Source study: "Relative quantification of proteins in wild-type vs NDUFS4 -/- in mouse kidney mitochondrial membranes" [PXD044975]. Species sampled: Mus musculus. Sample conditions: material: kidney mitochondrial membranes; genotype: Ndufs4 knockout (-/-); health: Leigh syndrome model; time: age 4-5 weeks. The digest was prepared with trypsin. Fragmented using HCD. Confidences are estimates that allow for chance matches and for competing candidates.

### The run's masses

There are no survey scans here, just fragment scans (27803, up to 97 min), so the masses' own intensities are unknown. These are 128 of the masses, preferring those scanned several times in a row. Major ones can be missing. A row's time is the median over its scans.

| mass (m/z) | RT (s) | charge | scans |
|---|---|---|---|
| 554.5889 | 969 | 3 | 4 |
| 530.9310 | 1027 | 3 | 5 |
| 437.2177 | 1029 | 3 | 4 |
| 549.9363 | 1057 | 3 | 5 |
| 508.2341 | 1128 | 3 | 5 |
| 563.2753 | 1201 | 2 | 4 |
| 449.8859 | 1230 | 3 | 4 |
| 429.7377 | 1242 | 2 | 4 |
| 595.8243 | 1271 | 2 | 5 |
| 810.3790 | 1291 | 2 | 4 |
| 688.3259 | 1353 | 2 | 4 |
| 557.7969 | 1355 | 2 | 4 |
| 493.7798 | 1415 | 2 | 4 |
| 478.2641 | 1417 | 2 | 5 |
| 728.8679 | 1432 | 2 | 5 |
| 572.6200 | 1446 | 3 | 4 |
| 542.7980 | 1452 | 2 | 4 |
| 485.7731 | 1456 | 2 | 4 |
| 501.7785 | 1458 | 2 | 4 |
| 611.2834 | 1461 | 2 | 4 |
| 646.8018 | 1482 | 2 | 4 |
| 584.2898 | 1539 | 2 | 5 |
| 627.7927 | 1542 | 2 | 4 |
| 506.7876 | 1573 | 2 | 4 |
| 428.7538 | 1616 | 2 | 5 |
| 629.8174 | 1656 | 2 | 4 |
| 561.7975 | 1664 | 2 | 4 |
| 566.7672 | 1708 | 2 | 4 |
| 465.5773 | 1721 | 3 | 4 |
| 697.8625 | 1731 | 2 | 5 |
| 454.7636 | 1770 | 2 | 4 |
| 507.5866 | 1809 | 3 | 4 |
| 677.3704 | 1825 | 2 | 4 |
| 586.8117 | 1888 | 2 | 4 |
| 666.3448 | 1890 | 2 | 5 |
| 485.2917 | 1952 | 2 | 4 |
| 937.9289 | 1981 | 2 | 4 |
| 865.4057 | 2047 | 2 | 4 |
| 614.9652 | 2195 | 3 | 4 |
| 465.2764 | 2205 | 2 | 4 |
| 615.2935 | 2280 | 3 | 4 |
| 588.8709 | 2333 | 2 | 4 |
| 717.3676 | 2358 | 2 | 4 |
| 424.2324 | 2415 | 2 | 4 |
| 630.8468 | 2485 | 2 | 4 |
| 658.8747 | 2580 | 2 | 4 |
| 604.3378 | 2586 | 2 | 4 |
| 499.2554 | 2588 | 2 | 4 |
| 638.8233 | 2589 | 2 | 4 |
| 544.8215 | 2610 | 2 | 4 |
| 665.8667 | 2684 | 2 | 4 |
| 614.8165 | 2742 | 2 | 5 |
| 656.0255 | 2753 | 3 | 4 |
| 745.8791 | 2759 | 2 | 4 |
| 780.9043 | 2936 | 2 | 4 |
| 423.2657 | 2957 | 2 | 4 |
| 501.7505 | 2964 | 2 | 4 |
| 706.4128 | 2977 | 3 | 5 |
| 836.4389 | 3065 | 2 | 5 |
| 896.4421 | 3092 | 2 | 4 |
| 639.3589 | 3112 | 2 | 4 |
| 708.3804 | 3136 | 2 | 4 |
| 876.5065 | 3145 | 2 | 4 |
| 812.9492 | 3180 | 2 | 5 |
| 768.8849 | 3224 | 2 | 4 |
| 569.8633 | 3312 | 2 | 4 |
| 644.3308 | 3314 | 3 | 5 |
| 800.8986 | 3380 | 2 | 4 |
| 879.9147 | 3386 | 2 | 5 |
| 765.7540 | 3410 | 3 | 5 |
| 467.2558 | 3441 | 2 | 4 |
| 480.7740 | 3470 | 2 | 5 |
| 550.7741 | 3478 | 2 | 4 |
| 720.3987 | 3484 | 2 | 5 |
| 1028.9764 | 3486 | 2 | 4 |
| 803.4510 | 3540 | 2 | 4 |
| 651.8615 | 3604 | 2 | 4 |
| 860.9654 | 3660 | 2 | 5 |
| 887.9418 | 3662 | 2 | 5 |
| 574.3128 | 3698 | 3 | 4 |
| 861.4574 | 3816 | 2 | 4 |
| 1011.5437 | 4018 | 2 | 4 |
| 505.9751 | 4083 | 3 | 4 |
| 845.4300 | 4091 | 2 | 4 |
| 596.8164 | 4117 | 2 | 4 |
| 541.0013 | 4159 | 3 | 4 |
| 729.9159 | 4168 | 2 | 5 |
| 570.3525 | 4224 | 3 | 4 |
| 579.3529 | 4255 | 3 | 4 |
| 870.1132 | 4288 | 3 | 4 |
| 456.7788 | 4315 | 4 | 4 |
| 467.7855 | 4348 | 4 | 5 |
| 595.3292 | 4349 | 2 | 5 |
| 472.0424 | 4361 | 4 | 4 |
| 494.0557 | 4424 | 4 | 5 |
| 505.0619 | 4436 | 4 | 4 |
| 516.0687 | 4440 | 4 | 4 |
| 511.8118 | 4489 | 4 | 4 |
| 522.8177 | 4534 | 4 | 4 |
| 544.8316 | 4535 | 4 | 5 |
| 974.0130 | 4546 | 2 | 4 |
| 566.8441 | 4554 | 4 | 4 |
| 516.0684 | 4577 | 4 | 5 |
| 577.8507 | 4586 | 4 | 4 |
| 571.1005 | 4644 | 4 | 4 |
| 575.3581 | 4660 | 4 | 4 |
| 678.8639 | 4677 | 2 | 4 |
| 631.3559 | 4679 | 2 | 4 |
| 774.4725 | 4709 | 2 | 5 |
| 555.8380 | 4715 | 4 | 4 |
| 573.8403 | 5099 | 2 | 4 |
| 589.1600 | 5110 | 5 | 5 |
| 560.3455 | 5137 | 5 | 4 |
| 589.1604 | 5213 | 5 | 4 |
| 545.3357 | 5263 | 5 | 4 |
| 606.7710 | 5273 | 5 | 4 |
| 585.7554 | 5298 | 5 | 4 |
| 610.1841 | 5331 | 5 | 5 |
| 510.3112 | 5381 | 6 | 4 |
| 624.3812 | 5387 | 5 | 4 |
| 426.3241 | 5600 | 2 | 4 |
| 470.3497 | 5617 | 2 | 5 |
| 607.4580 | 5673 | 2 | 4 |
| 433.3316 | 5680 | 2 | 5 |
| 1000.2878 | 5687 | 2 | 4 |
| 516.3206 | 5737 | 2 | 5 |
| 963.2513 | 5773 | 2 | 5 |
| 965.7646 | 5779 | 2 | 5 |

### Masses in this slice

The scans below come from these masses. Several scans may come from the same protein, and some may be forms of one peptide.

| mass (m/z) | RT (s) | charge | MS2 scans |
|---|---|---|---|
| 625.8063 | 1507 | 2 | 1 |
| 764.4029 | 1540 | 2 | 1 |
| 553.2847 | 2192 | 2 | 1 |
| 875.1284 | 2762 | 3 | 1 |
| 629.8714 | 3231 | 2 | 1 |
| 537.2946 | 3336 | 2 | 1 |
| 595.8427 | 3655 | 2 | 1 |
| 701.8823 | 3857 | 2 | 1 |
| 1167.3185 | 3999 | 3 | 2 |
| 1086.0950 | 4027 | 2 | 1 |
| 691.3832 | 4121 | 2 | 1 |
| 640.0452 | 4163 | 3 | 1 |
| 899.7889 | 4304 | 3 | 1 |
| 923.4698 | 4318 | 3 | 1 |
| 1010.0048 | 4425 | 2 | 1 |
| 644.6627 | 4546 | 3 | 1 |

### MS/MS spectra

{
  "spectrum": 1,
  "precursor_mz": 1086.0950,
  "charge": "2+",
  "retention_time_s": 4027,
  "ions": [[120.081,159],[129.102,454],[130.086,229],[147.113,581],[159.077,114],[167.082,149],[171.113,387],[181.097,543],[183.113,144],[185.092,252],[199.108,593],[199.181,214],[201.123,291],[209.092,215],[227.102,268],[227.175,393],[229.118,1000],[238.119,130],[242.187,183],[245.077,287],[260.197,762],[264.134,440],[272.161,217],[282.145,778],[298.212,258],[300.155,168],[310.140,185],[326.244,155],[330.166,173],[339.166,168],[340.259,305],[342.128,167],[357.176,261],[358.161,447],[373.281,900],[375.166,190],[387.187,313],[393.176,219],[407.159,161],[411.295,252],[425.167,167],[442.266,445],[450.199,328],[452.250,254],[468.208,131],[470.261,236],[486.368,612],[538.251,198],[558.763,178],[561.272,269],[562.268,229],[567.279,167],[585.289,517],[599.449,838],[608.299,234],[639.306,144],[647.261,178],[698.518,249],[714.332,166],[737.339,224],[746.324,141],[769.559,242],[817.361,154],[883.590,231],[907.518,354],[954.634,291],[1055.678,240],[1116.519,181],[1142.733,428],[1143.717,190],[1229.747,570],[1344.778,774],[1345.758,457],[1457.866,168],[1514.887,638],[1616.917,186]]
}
Matched peaks: y1 +K = 147.113; y2 +L = 260.197; y3 +L = 373.281; y4 +L = 486.368; y5 +L = 599.449; y6 +V = 698.518; y7 +A = 769.559; y8 +N = 883.590; y9 +A = 954.634; y10 +T = 1055.678; y12 +SS = 1229.747; y13 +D = 1344.778; y14 +L = 1457.866; y15 +G = 1514.887; y18(2+) +PTT = 907.518; b2 +LD = 229.118; b3 +E = 358.161; b7 = 714.332; y1-18 = 129.102; y1-17 = 130.086; y2-18 = 242.187; b5-18 = 538.251; b6-18 = 639.306; a2 = 201.123; a3 = 330.166; internal TG = 159.077; internal GL = 171.113; internal PT-18 = 181.097; internal PT = 199.108; internal LL-28 = 199.181; internal EP-18 = 209.092; internal EP = 227.102; internal LL = 227.175; internal DE = 245.077; internal TGL = 272.161; internal PTT-18 = 282.145; internal PTT = 300.155; internal VLL = 326.244; internal LLL = 340.259; internal DEP = 342.128; internal PTTG = 357.176; internal TGLD = 387.187; internal PTTGL = 470.261; internal PTTGLD = 585.289
Assignment: LDEPTTGLDSSTANAVLLLLK (confidence 99%)

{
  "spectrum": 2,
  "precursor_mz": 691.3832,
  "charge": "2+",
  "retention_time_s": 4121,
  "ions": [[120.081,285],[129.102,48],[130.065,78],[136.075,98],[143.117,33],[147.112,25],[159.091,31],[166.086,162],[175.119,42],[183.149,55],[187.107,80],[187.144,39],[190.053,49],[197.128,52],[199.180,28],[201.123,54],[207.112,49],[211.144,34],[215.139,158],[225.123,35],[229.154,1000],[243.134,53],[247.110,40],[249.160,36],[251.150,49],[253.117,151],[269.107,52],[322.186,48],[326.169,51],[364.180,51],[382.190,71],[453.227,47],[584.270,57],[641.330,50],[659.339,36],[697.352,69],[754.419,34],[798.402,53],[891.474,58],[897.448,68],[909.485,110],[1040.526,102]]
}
Matched peaks: y2 +PL = 229.154; b2 +EL = 243.134; b6 = 659.339; b8 +LH = 909.485; b9 +M = 1040.526; y2-18 = 211.144; b2-18 = 225.123; b3-18 = 326.169; b6-18 = 641.330; b7-18 = 754.419; b8-18 = 891.474; a2 = 215.139; internal LH = 251.150; internal HM = 269.107; internal ALH = 322.186; internal LHM = 382.190; internal MALH = 453.227
Assignment: ELTLMALHMIPL (confidence 85%); something unlisted (confidence 15%)

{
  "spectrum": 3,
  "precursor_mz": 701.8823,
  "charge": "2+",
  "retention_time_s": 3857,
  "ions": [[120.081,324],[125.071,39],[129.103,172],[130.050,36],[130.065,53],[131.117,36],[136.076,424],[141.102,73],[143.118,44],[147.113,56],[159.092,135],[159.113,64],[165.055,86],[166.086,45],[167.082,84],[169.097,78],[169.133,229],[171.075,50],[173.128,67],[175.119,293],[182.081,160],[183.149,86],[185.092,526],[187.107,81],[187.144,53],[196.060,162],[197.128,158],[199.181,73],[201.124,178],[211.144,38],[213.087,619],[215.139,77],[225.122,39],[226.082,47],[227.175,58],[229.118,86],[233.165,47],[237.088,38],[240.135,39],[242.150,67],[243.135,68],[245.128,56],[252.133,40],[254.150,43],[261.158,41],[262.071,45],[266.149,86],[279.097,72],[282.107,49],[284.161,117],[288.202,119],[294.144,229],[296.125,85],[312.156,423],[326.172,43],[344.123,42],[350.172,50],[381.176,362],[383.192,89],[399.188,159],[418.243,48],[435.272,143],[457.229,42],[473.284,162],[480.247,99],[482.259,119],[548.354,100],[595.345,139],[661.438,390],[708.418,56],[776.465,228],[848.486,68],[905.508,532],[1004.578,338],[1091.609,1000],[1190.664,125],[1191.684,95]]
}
Matched peaks: y1 +R = 175.119; y2 +I = 288.202; y3 +F = 435.272; y4 +L = 548.354; y5 +L = 661.438; y6 +D = 776.465; y7 +E = 905.508; y8 +V = 1004.578; y9 +S = 1091.609; b2 +DP = 213.087; b3 +V = 312.156; b4 +S = 399.188; y3-17 = 418.243; b3-18 = 294.144; b4-18 = 381.176; b5-18 = 480.247; a2 = 185.092; a3 = 284.161; internal VS-28 = 159.113; internal VS-18 = 169.097; internal PV-28 = 169.133; internal VS = 187.107; internal PV = 197.128; internal LL-28 = 199.181; internal VE-28 = 201.124; internal LL = 227.175; internal VE = 229.118; internal LF-28 = 233.165; internal LF = 261.158; internal VEDL = 457.229; imm F = 120.081
Assignment: DPVSVEDLLFIR (confidence 99%)

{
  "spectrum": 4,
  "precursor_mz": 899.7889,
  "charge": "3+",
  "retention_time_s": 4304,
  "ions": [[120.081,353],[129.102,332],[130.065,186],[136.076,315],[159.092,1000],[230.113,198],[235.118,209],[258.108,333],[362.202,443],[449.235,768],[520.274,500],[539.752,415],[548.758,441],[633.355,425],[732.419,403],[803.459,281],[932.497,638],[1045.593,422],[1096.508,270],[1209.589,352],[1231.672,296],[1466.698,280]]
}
Matched peaks: y3 +SQK = 362.202; y4 +S = 449.235; y5 +A = 520.274; y6 +L = 633.355; y7 +V = 732.419; y8 +A = 803.459; y9 +E = 932.497; y10 +L = 1045.593; y11 +W = 1231.672; b2 +HP = 235.118; b10 = 1096.508; b10(2+) = 548.758; b11 +L = 1209.589; b13 +QE = 1466.698; y1-18 = 129.102; b10-18(2+) = 539.752; internal QE-28 = 230.113; internal QE = 258.108; imm Y = 136.076; imm W = 159.092
Assignment: HPPAIYSDNTLQEWLEAVLASSQK (confidence 99%)

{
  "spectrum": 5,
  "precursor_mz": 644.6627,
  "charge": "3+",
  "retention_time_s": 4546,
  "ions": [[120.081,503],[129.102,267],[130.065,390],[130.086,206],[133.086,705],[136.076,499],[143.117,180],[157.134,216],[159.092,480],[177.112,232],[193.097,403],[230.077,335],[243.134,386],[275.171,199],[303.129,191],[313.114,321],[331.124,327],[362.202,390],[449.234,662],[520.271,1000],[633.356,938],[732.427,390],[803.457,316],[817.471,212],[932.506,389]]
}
Compared with scan 4, this peptide measures about 765.38 Da lighter. Shared peaks include that scan's y3, y4, y5, y6, y7, y8 and y9. Moved by the same mass: that scan's b10 to 331.124 (b3 here).
Matched peaks: y2 +QK = 275.171; y3 +S = 362.202; y4 +S = 449.234; y5 +A = 520.271; y6 +L = 633.356; y7 +V = 732.427; y8 +A = 803.457; y9 +E = 932.506; b2 +DN = 230.077; b3 +T = 331.124; y1-18 = 129.102; y1-17 = 130.086; b3-18 = 313.114; a3 = 303.129; internal LE = 243.134; imm W = 159.092
Assignment: DNTLQEWLEAVLASSQK (confidence 99%)

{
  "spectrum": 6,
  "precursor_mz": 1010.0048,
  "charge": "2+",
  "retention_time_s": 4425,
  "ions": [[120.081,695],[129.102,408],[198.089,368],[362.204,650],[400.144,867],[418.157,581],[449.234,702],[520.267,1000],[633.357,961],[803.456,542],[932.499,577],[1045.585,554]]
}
Compared with scan 5, this peptide measures about 87.03 Da heavier. Recurring here: scan 5's y3, y4, y5, y6, y8 and y9. Moved by the same mass: scan 5's b3 to 418.157 (b4 here).
Matched peaks: y3 +SQK = 362.204; y4 +S = 449.234; y5 +A = 520.267; y6 +L = 633.357; y8 +AV = 803.456; y9 +E = 932.499; y10 +L = 1045.585; b4 = 418.157; y1-18 = 129.102; b4-18 = 400.144
Assignment: SDNTLQEWLEAVLASSQK (confidence 90%)

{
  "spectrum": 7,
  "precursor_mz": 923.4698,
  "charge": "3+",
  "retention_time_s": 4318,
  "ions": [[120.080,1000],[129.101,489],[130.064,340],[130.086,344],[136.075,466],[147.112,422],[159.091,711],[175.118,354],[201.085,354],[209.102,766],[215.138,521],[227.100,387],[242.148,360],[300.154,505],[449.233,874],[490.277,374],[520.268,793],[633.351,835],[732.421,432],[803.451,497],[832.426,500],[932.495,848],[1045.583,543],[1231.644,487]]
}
Against scan 4, this peptide measures about 71.04 Da heavier. Recurring here: scan 4's y4, y5, y6, y7, y8, y9 and y10.
Matched peaks: y1 +K = 147.112; y4 +SSQ = 449.233; y5 +A = 520.268; y6 +L = 633.351; y7 +V = 732.421; y8 +A = 803.451; y9 +E = 932.495; y10 +L = 1045.583; y11 +W = 1231.644; b2 +AH = 209.102; y1-18 = 129.101; y1-17 = 130.086; internal EA = 201.085; internal TL = 215.138; internal LQ = 242.148; internal EAV = 300.154; imm Y = 136.075; imm W = 159.091
Assignment: AHPPAIYSDNTLQEWLEAVLASSQK (confidence 90%)

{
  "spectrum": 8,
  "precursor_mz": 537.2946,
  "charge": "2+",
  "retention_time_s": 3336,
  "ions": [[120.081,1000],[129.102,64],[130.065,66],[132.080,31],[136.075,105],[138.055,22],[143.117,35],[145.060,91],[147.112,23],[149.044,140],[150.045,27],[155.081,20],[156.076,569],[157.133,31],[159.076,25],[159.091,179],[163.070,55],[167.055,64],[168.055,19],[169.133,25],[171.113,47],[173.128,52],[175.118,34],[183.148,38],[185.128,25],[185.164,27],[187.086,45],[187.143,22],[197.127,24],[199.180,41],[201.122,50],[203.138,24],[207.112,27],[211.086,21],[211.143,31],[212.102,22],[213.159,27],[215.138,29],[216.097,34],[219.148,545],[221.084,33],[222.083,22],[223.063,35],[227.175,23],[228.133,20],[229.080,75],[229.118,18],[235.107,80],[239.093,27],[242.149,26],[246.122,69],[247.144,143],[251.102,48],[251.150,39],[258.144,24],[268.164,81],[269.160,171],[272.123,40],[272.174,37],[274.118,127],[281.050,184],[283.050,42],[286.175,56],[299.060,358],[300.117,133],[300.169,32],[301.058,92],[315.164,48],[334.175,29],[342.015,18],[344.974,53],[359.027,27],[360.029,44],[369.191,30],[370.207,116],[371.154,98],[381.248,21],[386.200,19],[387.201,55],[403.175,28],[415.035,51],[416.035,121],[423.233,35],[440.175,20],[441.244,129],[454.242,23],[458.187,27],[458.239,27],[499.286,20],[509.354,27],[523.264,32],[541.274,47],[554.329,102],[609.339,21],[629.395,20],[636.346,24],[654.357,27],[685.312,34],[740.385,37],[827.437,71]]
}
Matched peaks: y1 +H = 156.076; y2 +L = 269.160; y3 +T = 370.207; y4 +A = 441.244; y5 +L = 554.329; y7 +SW = 827.437; b2 +VF = 247.144; b3 +S = 334.175; y2-18 = 251.150; y4-18 = 423.233; a2 = 219.148; internal LA-28 = 157.133; internal LA = 185.128; internal TL-28 = 187.143; internal TL-18 = 197.127; internal FS-28 = 207.112; internal TL = 215.138; internal FS = 235.107; internal SW-28 = 246.122; internal LAT-18 = 268.164; internal WL-28 = 272.174; internal SW = 274.118; internal LAT = 286.175; internal WL = 300.169; internal SWL-18 = 369.191; internal SWL = 387.201; internal SWLA = 458.239; imm F = 120.081; imm W = 159.091
Assignment: VFSWLATLH (confidence 99%)

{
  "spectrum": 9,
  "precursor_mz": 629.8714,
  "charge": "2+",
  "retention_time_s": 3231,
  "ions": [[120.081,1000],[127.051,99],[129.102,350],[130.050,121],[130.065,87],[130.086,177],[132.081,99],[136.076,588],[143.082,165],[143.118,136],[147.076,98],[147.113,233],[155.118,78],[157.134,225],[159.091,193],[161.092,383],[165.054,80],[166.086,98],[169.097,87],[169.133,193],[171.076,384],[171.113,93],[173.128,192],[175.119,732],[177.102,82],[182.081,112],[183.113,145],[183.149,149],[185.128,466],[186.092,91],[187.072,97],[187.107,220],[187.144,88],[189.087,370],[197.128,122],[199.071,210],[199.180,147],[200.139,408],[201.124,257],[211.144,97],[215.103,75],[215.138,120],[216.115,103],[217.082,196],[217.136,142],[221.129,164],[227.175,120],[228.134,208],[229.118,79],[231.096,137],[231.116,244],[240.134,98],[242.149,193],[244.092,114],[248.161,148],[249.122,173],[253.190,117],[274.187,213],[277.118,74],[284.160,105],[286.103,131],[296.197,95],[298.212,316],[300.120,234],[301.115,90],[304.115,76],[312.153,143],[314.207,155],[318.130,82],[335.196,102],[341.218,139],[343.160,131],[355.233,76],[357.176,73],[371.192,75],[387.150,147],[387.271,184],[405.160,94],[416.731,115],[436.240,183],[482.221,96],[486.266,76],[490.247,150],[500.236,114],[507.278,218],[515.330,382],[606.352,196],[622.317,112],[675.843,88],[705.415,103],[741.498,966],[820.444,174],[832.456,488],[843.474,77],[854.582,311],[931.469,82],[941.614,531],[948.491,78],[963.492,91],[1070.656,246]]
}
Matched peaks: y1 +R = 175.119; y2 +V = 274.187; y3 +L = 387.271; y4 +Q = 515.330; y6 +IL = 741.498; y7 +L = 854.582; y8 +S = 941.614; y9 +E = 1070.656; b2 +TS = 189.087; b3 +E = 318.130; b4 +S = 405.160; b2-18 = 171.076; b3-18 = 300.120; b4-18 = 387.150; b5-18 = 500.236; a2 = 161.092; internal SES-18 = 286.103; internal SLI-18 = 296.197; internal SES = 304.115; internal SLI = 314.207; internal QLV = 341.218; internal ILQ = 355.233
Assignment: TSESLILQLVR (confidence 99%)

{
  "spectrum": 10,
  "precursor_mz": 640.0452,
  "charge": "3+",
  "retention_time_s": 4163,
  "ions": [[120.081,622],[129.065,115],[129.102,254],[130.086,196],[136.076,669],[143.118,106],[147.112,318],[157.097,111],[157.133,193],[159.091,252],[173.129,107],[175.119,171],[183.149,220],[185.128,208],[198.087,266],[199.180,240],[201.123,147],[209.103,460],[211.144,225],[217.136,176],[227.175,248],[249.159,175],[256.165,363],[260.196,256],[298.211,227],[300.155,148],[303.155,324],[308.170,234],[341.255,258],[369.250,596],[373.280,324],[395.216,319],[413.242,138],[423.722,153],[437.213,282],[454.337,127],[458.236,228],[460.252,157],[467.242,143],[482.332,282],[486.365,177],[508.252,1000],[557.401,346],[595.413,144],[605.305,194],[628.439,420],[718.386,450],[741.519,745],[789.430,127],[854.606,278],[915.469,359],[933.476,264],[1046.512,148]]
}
Matched peaks: y1 +K = 147.112; y2 +L = 260.196; y3 +L = 373.280; y4 +I = 486.365; y5 +A = 557.401; y6 +A = 628.439; y7 +L = 741.519; y8 +I = 854.606; b2 +AH = 209.103; b3 +V = 308.170; b4 +E = 437.213; b5 +A = 508.252; b6 +P = 605.305; b6(2+) = 303.155; b7 +I = 718.386; b8 +A = 789.430; b8(2+) = 395.216; b9(2+) +G = 423.722; b10 +S = 933.476; b10(2+) = 467.242; y1-18 = 129.102; y1-17 = 130.086; b10-18 = 915.469; b10-18(2+) = 458.236; b11-18 = 1046.512; internal AG = 129.065; internal IA-28 = 157.133; internal PI-28 = 183.149; internal IA = 185.128; internal IL-28 = 199.180; internal PI = 211.144; internal IL = 227.175; internal LAA = 256.165; internal ILA = 298.211; internal VEA = 300.155; internal ILAA = 369.250
Assignment: AHVEAPIAGSMILAAILLK (confidence 99%)

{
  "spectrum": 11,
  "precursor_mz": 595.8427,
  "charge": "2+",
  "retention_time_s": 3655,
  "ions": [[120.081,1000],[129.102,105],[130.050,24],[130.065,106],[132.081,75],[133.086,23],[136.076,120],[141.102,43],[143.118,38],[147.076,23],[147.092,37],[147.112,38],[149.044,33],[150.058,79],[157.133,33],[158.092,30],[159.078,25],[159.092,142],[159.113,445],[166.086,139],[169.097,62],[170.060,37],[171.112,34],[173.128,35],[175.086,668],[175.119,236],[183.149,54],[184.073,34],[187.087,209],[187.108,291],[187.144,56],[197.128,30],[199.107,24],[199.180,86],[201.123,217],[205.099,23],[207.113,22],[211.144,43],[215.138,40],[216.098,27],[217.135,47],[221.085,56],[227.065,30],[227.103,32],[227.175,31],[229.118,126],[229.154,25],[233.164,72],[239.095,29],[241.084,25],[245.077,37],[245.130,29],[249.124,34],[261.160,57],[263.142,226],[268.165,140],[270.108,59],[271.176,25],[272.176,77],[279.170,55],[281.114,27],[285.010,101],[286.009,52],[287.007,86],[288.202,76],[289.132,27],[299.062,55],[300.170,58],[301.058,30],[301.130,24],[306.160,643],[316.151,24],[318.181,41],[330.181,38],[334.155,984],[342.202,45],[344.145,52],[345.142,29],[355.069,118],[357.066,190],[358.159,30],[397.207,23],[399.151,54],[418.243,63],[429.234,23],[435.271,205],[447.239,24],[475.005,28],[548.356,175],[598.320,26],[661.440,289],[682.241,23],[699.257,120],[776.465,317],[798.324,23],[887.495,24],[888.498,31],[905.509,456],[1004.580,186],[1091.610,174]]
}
Against scan 3, the neutral mass is about 212.08 Da lighter. The peaks in common include that scan's y2, y3, y4, y5, y6, y7, y8 and y9. Shifted by that mass: scan 3's b4 to 187.108 (b2 here).
Matched peaks: y1 +R = 175.119; y2 +I = 288.202; y3 +F = 435.271; y4 +L = 548.356; y5 +L = 661.440; y6 +D = 776.465; y7 +E = 905.509; y8 +V = 1004.580; y9 +S = 1091.610; b2 +VS = 187.108; y1-17 = 158.092; y2-17 = 271.176; y3-17 = 418.243; y7-18 = 887.495; b2-18 = 169.097; b3-18 = 268.165; b4-18 = 397.207; a2 = 159.113; internal SVE = 316.151; internal DLL = 342.202; internal VED = 344.145; internal EDL = 358.159; imm F = 120.081
Assignment: VSVEDLLFIR (confidence 99%)

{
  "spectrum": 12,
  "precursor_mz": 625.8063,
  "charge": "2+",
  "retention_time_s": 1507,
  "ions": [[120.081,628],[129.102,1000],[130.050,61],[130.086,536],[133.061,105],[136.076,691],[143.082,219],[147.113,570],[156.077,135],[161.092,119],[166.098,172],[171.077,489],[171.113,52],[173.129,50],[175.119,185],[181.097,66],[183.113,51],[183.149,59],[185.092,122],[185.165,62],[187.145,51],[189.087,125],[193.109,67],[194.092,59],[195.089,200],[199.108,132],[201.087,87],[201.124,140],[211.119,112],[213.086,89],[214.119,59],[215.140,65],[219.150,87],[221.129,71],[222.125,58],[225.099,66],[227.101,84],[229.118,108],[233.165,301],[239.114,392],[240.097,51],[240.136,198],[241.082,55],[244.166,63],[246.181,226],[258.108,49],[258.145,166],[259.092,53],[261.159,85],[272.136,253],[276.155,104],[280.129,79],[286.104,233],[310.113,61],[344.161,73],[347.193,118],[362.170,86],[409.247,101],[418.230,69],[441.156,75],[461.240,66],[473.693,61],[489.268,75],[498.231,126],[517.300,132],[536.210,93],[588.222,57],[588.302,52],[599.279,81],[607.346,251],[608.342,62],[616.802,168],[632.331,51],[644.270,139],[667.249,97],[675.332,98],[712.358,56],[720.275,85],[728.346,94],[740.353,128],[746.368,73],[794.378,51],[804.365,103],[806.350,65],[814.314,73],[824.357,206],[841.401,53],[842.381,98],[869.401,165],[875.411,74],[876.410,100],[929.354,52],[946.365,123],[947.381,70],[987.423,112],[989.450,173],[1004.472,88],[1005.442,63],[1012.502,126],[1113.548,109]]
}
Matched peaks: y1 +K = 147.113; y2 +V = 246.181; y3 +Y = 409.247; y5 +PT = 607.346; y8 +FEE = 1012.502; y9 +T = 1113.548; b2 +HT = 239.114; b5 +FEE = 644.270; b8 +PTY = 1005.442; y1-18 = 129.102; y1-17 = 130.086; b7-18 = 824.357; b8-18 = 987.423; a2 = 211.119; precursor-18(2+) = 616.802; internal PTY-18 = 344.161; internal PTY = 362.170; internal PTYV = 461.240; imm F = 120.081; imm Y = 136.076
Assignment: HTFEEPTYVK (confidence 99%)

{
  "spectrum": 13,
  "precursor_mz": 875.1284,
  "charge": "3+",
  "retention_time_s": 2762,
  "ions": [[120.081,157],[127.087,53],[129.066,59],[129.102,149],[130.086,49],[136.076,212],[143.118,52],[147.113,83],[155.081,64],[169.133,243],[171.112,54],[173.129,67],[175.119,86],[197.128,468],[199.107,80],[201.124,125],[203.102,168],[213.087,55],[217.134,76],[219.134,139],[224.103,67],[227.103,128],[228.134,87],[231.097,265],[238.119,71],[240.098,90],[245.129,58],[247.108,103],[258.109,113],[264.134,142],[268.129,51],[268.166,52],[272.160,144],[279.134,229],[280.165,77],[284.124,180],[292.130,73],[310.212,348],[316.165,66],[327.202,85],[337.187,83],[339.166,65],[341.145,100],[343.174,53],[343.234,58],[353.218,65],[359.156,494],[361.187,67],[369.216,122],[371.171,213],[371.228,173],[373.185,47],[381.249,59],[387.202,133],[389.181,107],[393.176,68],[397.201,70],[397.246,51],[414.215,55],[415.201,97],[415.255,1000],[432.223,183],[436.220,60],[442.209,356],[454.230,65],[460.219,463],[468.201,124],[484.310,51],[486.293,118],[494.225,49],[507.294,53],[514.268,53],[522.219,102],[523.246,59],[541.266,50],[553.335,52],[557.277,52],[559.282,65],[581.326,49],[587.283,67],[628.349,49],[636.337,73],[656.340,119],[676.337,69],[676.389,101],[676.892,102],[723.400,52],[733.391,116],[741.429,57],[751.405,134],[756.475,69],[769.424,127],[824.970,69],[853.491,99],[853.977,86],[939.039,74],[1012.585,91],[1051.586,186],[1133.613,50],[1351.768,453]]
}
Matched peaks: y1 +K = 147.113; y7 = 756.475; y10 +GAQ = 1012.585; y13 +PEL = 1351.768; y13(2+) = 676.389; y16(2+) +PTV = 824.970; y17(2+) +G = 853.491; y21(2+) = 1051.586; b2 +TE = 231.097; b3 +Q = 359.156; b4 +Y = 522.219; y1-18 = 129.102; y1-17 = 130.086; b2-18 = 213.087; b3-18 = 341.145; a2 = 203.102; a4 = 494.225; internal GLG = 228.134; internal LGP = 268.166; internal PEG = 284.124; internal LGPT = 369.216; internal QYP = 389.181; internal PEGLG = 454.230; imm Y = 136.076; y13(2+)+i = 676.892
Assignment: TEQYPEGLGPTVPELGAQGIRPVSK (confidence 90%)

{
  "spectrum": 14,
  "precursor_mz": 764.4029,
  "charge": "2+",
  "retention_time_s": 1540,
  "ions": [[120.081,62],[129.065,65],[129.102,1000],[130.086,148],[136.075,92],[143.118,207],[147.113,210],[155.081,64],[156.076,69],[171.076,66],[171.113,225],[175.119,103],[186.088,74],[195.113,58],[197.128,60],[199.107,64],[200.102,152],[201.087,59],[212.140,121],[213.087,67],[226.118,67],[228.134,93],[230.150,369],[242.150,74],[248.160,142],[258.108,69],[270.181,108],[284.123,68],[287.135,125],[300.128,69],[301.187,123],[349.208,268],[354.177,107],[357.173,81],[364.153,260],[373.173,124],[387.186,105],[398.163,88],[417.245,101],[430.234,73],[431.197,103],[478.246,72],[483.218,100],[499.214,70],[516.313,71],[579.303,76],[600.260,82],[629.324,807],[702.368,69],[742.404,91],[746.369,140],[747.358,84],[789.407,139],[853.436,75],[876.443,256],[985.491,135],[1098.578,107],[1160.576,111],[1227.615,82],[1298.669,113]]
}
Matched peaks: y1 +K = 147.113; y6 = 629.324; y7 +L = 742.404; y9 +DQ = 985.491; y10 +L = 1098.578; y11 +E = 1227.615; y12 +A = 1298.669; b2 +TK = 230.150; b3 +A = 301.187; b4 +E = 430.234; y1-18 = 129.102; y1-17 = 130.086; y3-17 = 387.186; y8-17 = 853.436; b2-18 = 212.140; internal PGA = 226.118; internal PGAQ = 354.177; internal LDQ = 357.173; internal PGAQE = 483.218
Assignment: TKAELDQLPGAQEK (confidence 99%)

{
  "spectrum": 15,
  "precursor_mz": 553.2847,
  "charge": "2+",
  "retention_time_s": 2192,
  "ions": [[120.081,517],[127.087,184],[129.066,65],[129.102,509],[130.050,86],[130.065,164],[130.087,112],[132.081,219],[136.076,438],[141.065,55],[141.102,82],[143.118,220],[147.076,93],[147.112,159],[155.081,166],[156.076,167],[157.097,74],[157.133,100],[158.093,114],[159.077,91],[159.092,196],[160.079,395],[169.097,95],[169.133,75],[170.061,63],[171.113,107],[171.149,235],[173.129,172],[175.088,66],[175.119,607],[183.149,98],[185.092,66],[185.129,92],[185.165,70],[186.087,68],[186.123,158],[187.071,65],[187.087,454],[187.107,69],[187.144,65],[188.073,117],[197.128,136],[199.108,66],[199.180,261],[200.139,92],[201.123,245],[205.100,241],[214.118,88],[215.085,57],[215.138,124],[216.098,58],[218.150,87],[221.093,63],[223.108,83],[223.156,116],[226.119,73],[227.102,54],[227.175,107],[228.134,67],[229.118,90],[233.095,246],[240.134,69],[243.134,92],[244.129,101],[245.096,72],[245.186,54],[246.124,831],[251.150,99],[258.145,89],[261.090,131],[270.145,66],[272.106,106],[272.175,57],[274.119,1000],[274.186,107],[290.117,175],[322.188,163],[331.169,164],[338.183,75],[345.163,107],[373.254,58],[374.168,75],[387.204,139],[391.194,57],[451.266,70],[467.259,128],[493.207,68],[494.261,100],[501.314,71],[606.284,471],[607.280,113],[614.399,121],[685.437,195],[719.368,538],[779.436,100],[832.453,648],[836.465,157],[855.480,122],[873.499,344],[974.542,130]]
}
Matched peaks: y1 +R = 175.119; y3 +SE = 391.194; y5 +SQ = 606.284; y6 +L = 719.368; y7 +L = 832.453; b2 +SW = 274.119; b3 +L = 387.204; y1-17 = 158.093; y3-17 = 374.168; a2 = 246.124; imm W = 159.092
Assignment: SWLLSQSER (confidence 99%)

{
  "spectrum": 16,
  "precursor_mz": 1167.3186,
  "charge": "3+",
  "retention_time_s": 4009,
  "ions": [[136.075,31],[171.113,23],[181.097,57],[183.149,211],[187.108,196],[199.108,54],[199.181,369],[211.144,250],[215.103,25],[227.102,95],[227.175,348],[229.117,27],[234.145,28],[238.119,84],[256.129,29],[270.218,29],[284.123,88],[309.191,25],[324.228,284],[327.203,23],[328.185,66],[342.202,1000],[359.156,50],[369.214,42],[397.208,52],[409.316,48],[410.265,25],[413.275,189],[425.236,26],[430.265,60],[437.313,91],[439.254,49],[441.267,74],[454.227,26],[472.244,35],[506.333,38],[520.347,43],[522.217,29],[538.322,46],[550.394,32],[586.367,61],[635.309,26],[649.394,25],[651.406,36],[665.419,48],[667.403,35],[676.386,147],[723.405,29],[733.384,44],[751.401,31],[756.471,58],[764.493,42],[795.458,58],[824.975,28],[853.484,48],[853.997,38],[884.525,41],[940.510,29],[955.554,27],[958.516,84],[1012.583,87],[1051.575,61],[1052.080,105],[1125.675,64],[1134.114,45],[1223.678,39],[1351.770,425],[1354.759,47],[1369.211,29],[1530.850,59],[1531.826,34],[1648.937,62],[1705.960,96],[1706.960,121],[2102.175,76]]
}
Relative to scan 13, the neutral mass is about 876.57 Da heavier. The peaks in common include scan 13's y7, y10, y13, y13(2+), y16(2+), y17(2+) and y21(2+).
Matched peaks: y2 +SK = 234.145; y4 +PV = 430.265; y5 +R = 586.367; y7 +GI = 756.471; y8 +Q = 884.525; y10 +GA = 1012.583; y11 +L = 1125.675; y13 +PE = 1351.770; y13(2+) = 676.386; y16 +PTV = 1648.937; y16(2+) = 824.975; y17 +G = 1705.960; y17(2+) = 853.484; y21 = 2102.175; y21(2+) = 1051.575; b2 +LL = 227.175; b3 +D = 342.202; b4 +V = 441.267; b5 +P = 538.322; b6 +I = 651.406; b7 +L = 764.493; a2 = 199.181; a4 = 413.275; internal GL = 171.113; internal PT-18 = 181.097; internal PI-28 = 183.149; internal VS = 187.108; internal PT = 199.108; internal PI = 211.144; internal DV = 215.103; internal PE = 227.102; internal LD = 229.117; internal GPT-18 = 238.119; internal GPT = 256.129; internal PEG = 284.123; internal PIL = 324.228; internal LDV = 328.185; internal TEQ = 359.156; internal LGPT = 369.214; internal PEGL = 397.208; internal LDVP = 425.236; internal PILL = 437.313; internal VPEL = 439.254; internal PEGLG = 454.227; internal TEQY = 522.217; internal PILLTE = 667.403; imm Y = 136.075; y21(2+)+i = 1052.080; y17+i = 1706.960
Assignment: LLDVPILLTEQYPEGLGPTVPELGAQGIRPVSK (confidence 99%)

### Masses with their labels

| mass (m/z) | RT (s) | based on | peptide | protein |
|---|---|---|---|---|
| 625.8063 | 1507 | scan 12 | HTFEEPTYVK | Mtco1 |
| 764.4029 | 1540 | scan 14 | TKAELDQLPGAQEK | Abcg2 |
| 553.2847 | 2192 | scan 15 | SWLLSQSER | Fam151a |
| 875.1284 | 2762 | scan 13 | TEQYPEGLGPTVPELGAQGIRPVSK | Isoc2a |
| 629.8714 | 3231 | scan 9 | TSESLILQLVR | Isoc2a |
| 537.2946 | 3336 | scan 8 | VFSWLATLH | Mtco1 |
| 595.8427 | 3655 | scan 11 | VSVEDLLFIR | Fam151a |
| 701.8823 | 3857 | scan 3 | DPVSVEDLLFIR | Fam151a |
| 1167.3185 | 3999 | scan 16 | LLDVPILLTEQYPEGLGPTVPELGAQGIRPVSK | Isoc2a |
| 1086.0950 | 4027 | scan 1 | LDEPTTGLDSSTANAVLLLLK | Abcg2 |
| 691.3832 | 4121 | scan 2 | ELTLMALHMIPL | Mtnd4 |
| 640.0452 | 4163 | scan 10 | AHVEAPIAGSMILAAILLK | Mtnd4 |
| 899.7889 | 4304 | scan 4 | HPPAIYSDNTLQEWLEAVLASSQK | Fam151a |
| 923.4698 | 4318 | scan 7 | AHPPAIYSDNTLQEWLEAVLASSQK | Fam151a |
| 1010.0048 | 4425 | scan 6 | SDNTLQEWLEAVLASSQK | Fam151a |
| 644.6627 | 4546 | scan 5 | DNTLQEWLEAVLASSQK | Fam151a |

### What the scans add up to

- Scans 1 and 14: 2 peptides of Broad substrate specificity ATP-binding cassette transporter ABCG2 (Abcg2, Q7TMS5). These scans cover residues 208-228 and 345-358 of its 657 residues.
- Scans 2 and 10: 2 peptides of NADH-ubiquinone oxidoreductase chain 4 (Mtnd4, P03911). These scans cover residues 219-237 and 433-444 of its 459 residues.
- Scans 3, 4, 5, 6, 7, 11 and 15: 7 peptides of Protein FAM151A (Fam151a, Q8QZW3). These scans cover residues 118-142, 263-271 and 282-293 of its 608 residues.
- Scans 8 and 12: 2 peptides of Cytochrome c oxidase subunit 1 (Mtco1, P00397). These scans cover residues 320-328 and 503-512 of its 514 residues.
- Scans 9, 13 and 16: 3 peptides of Isochorismatase domain-containing protein 2A (Isoc2a, P85094). These scans cover residues 50-82 and 160-170 of its 206 residues.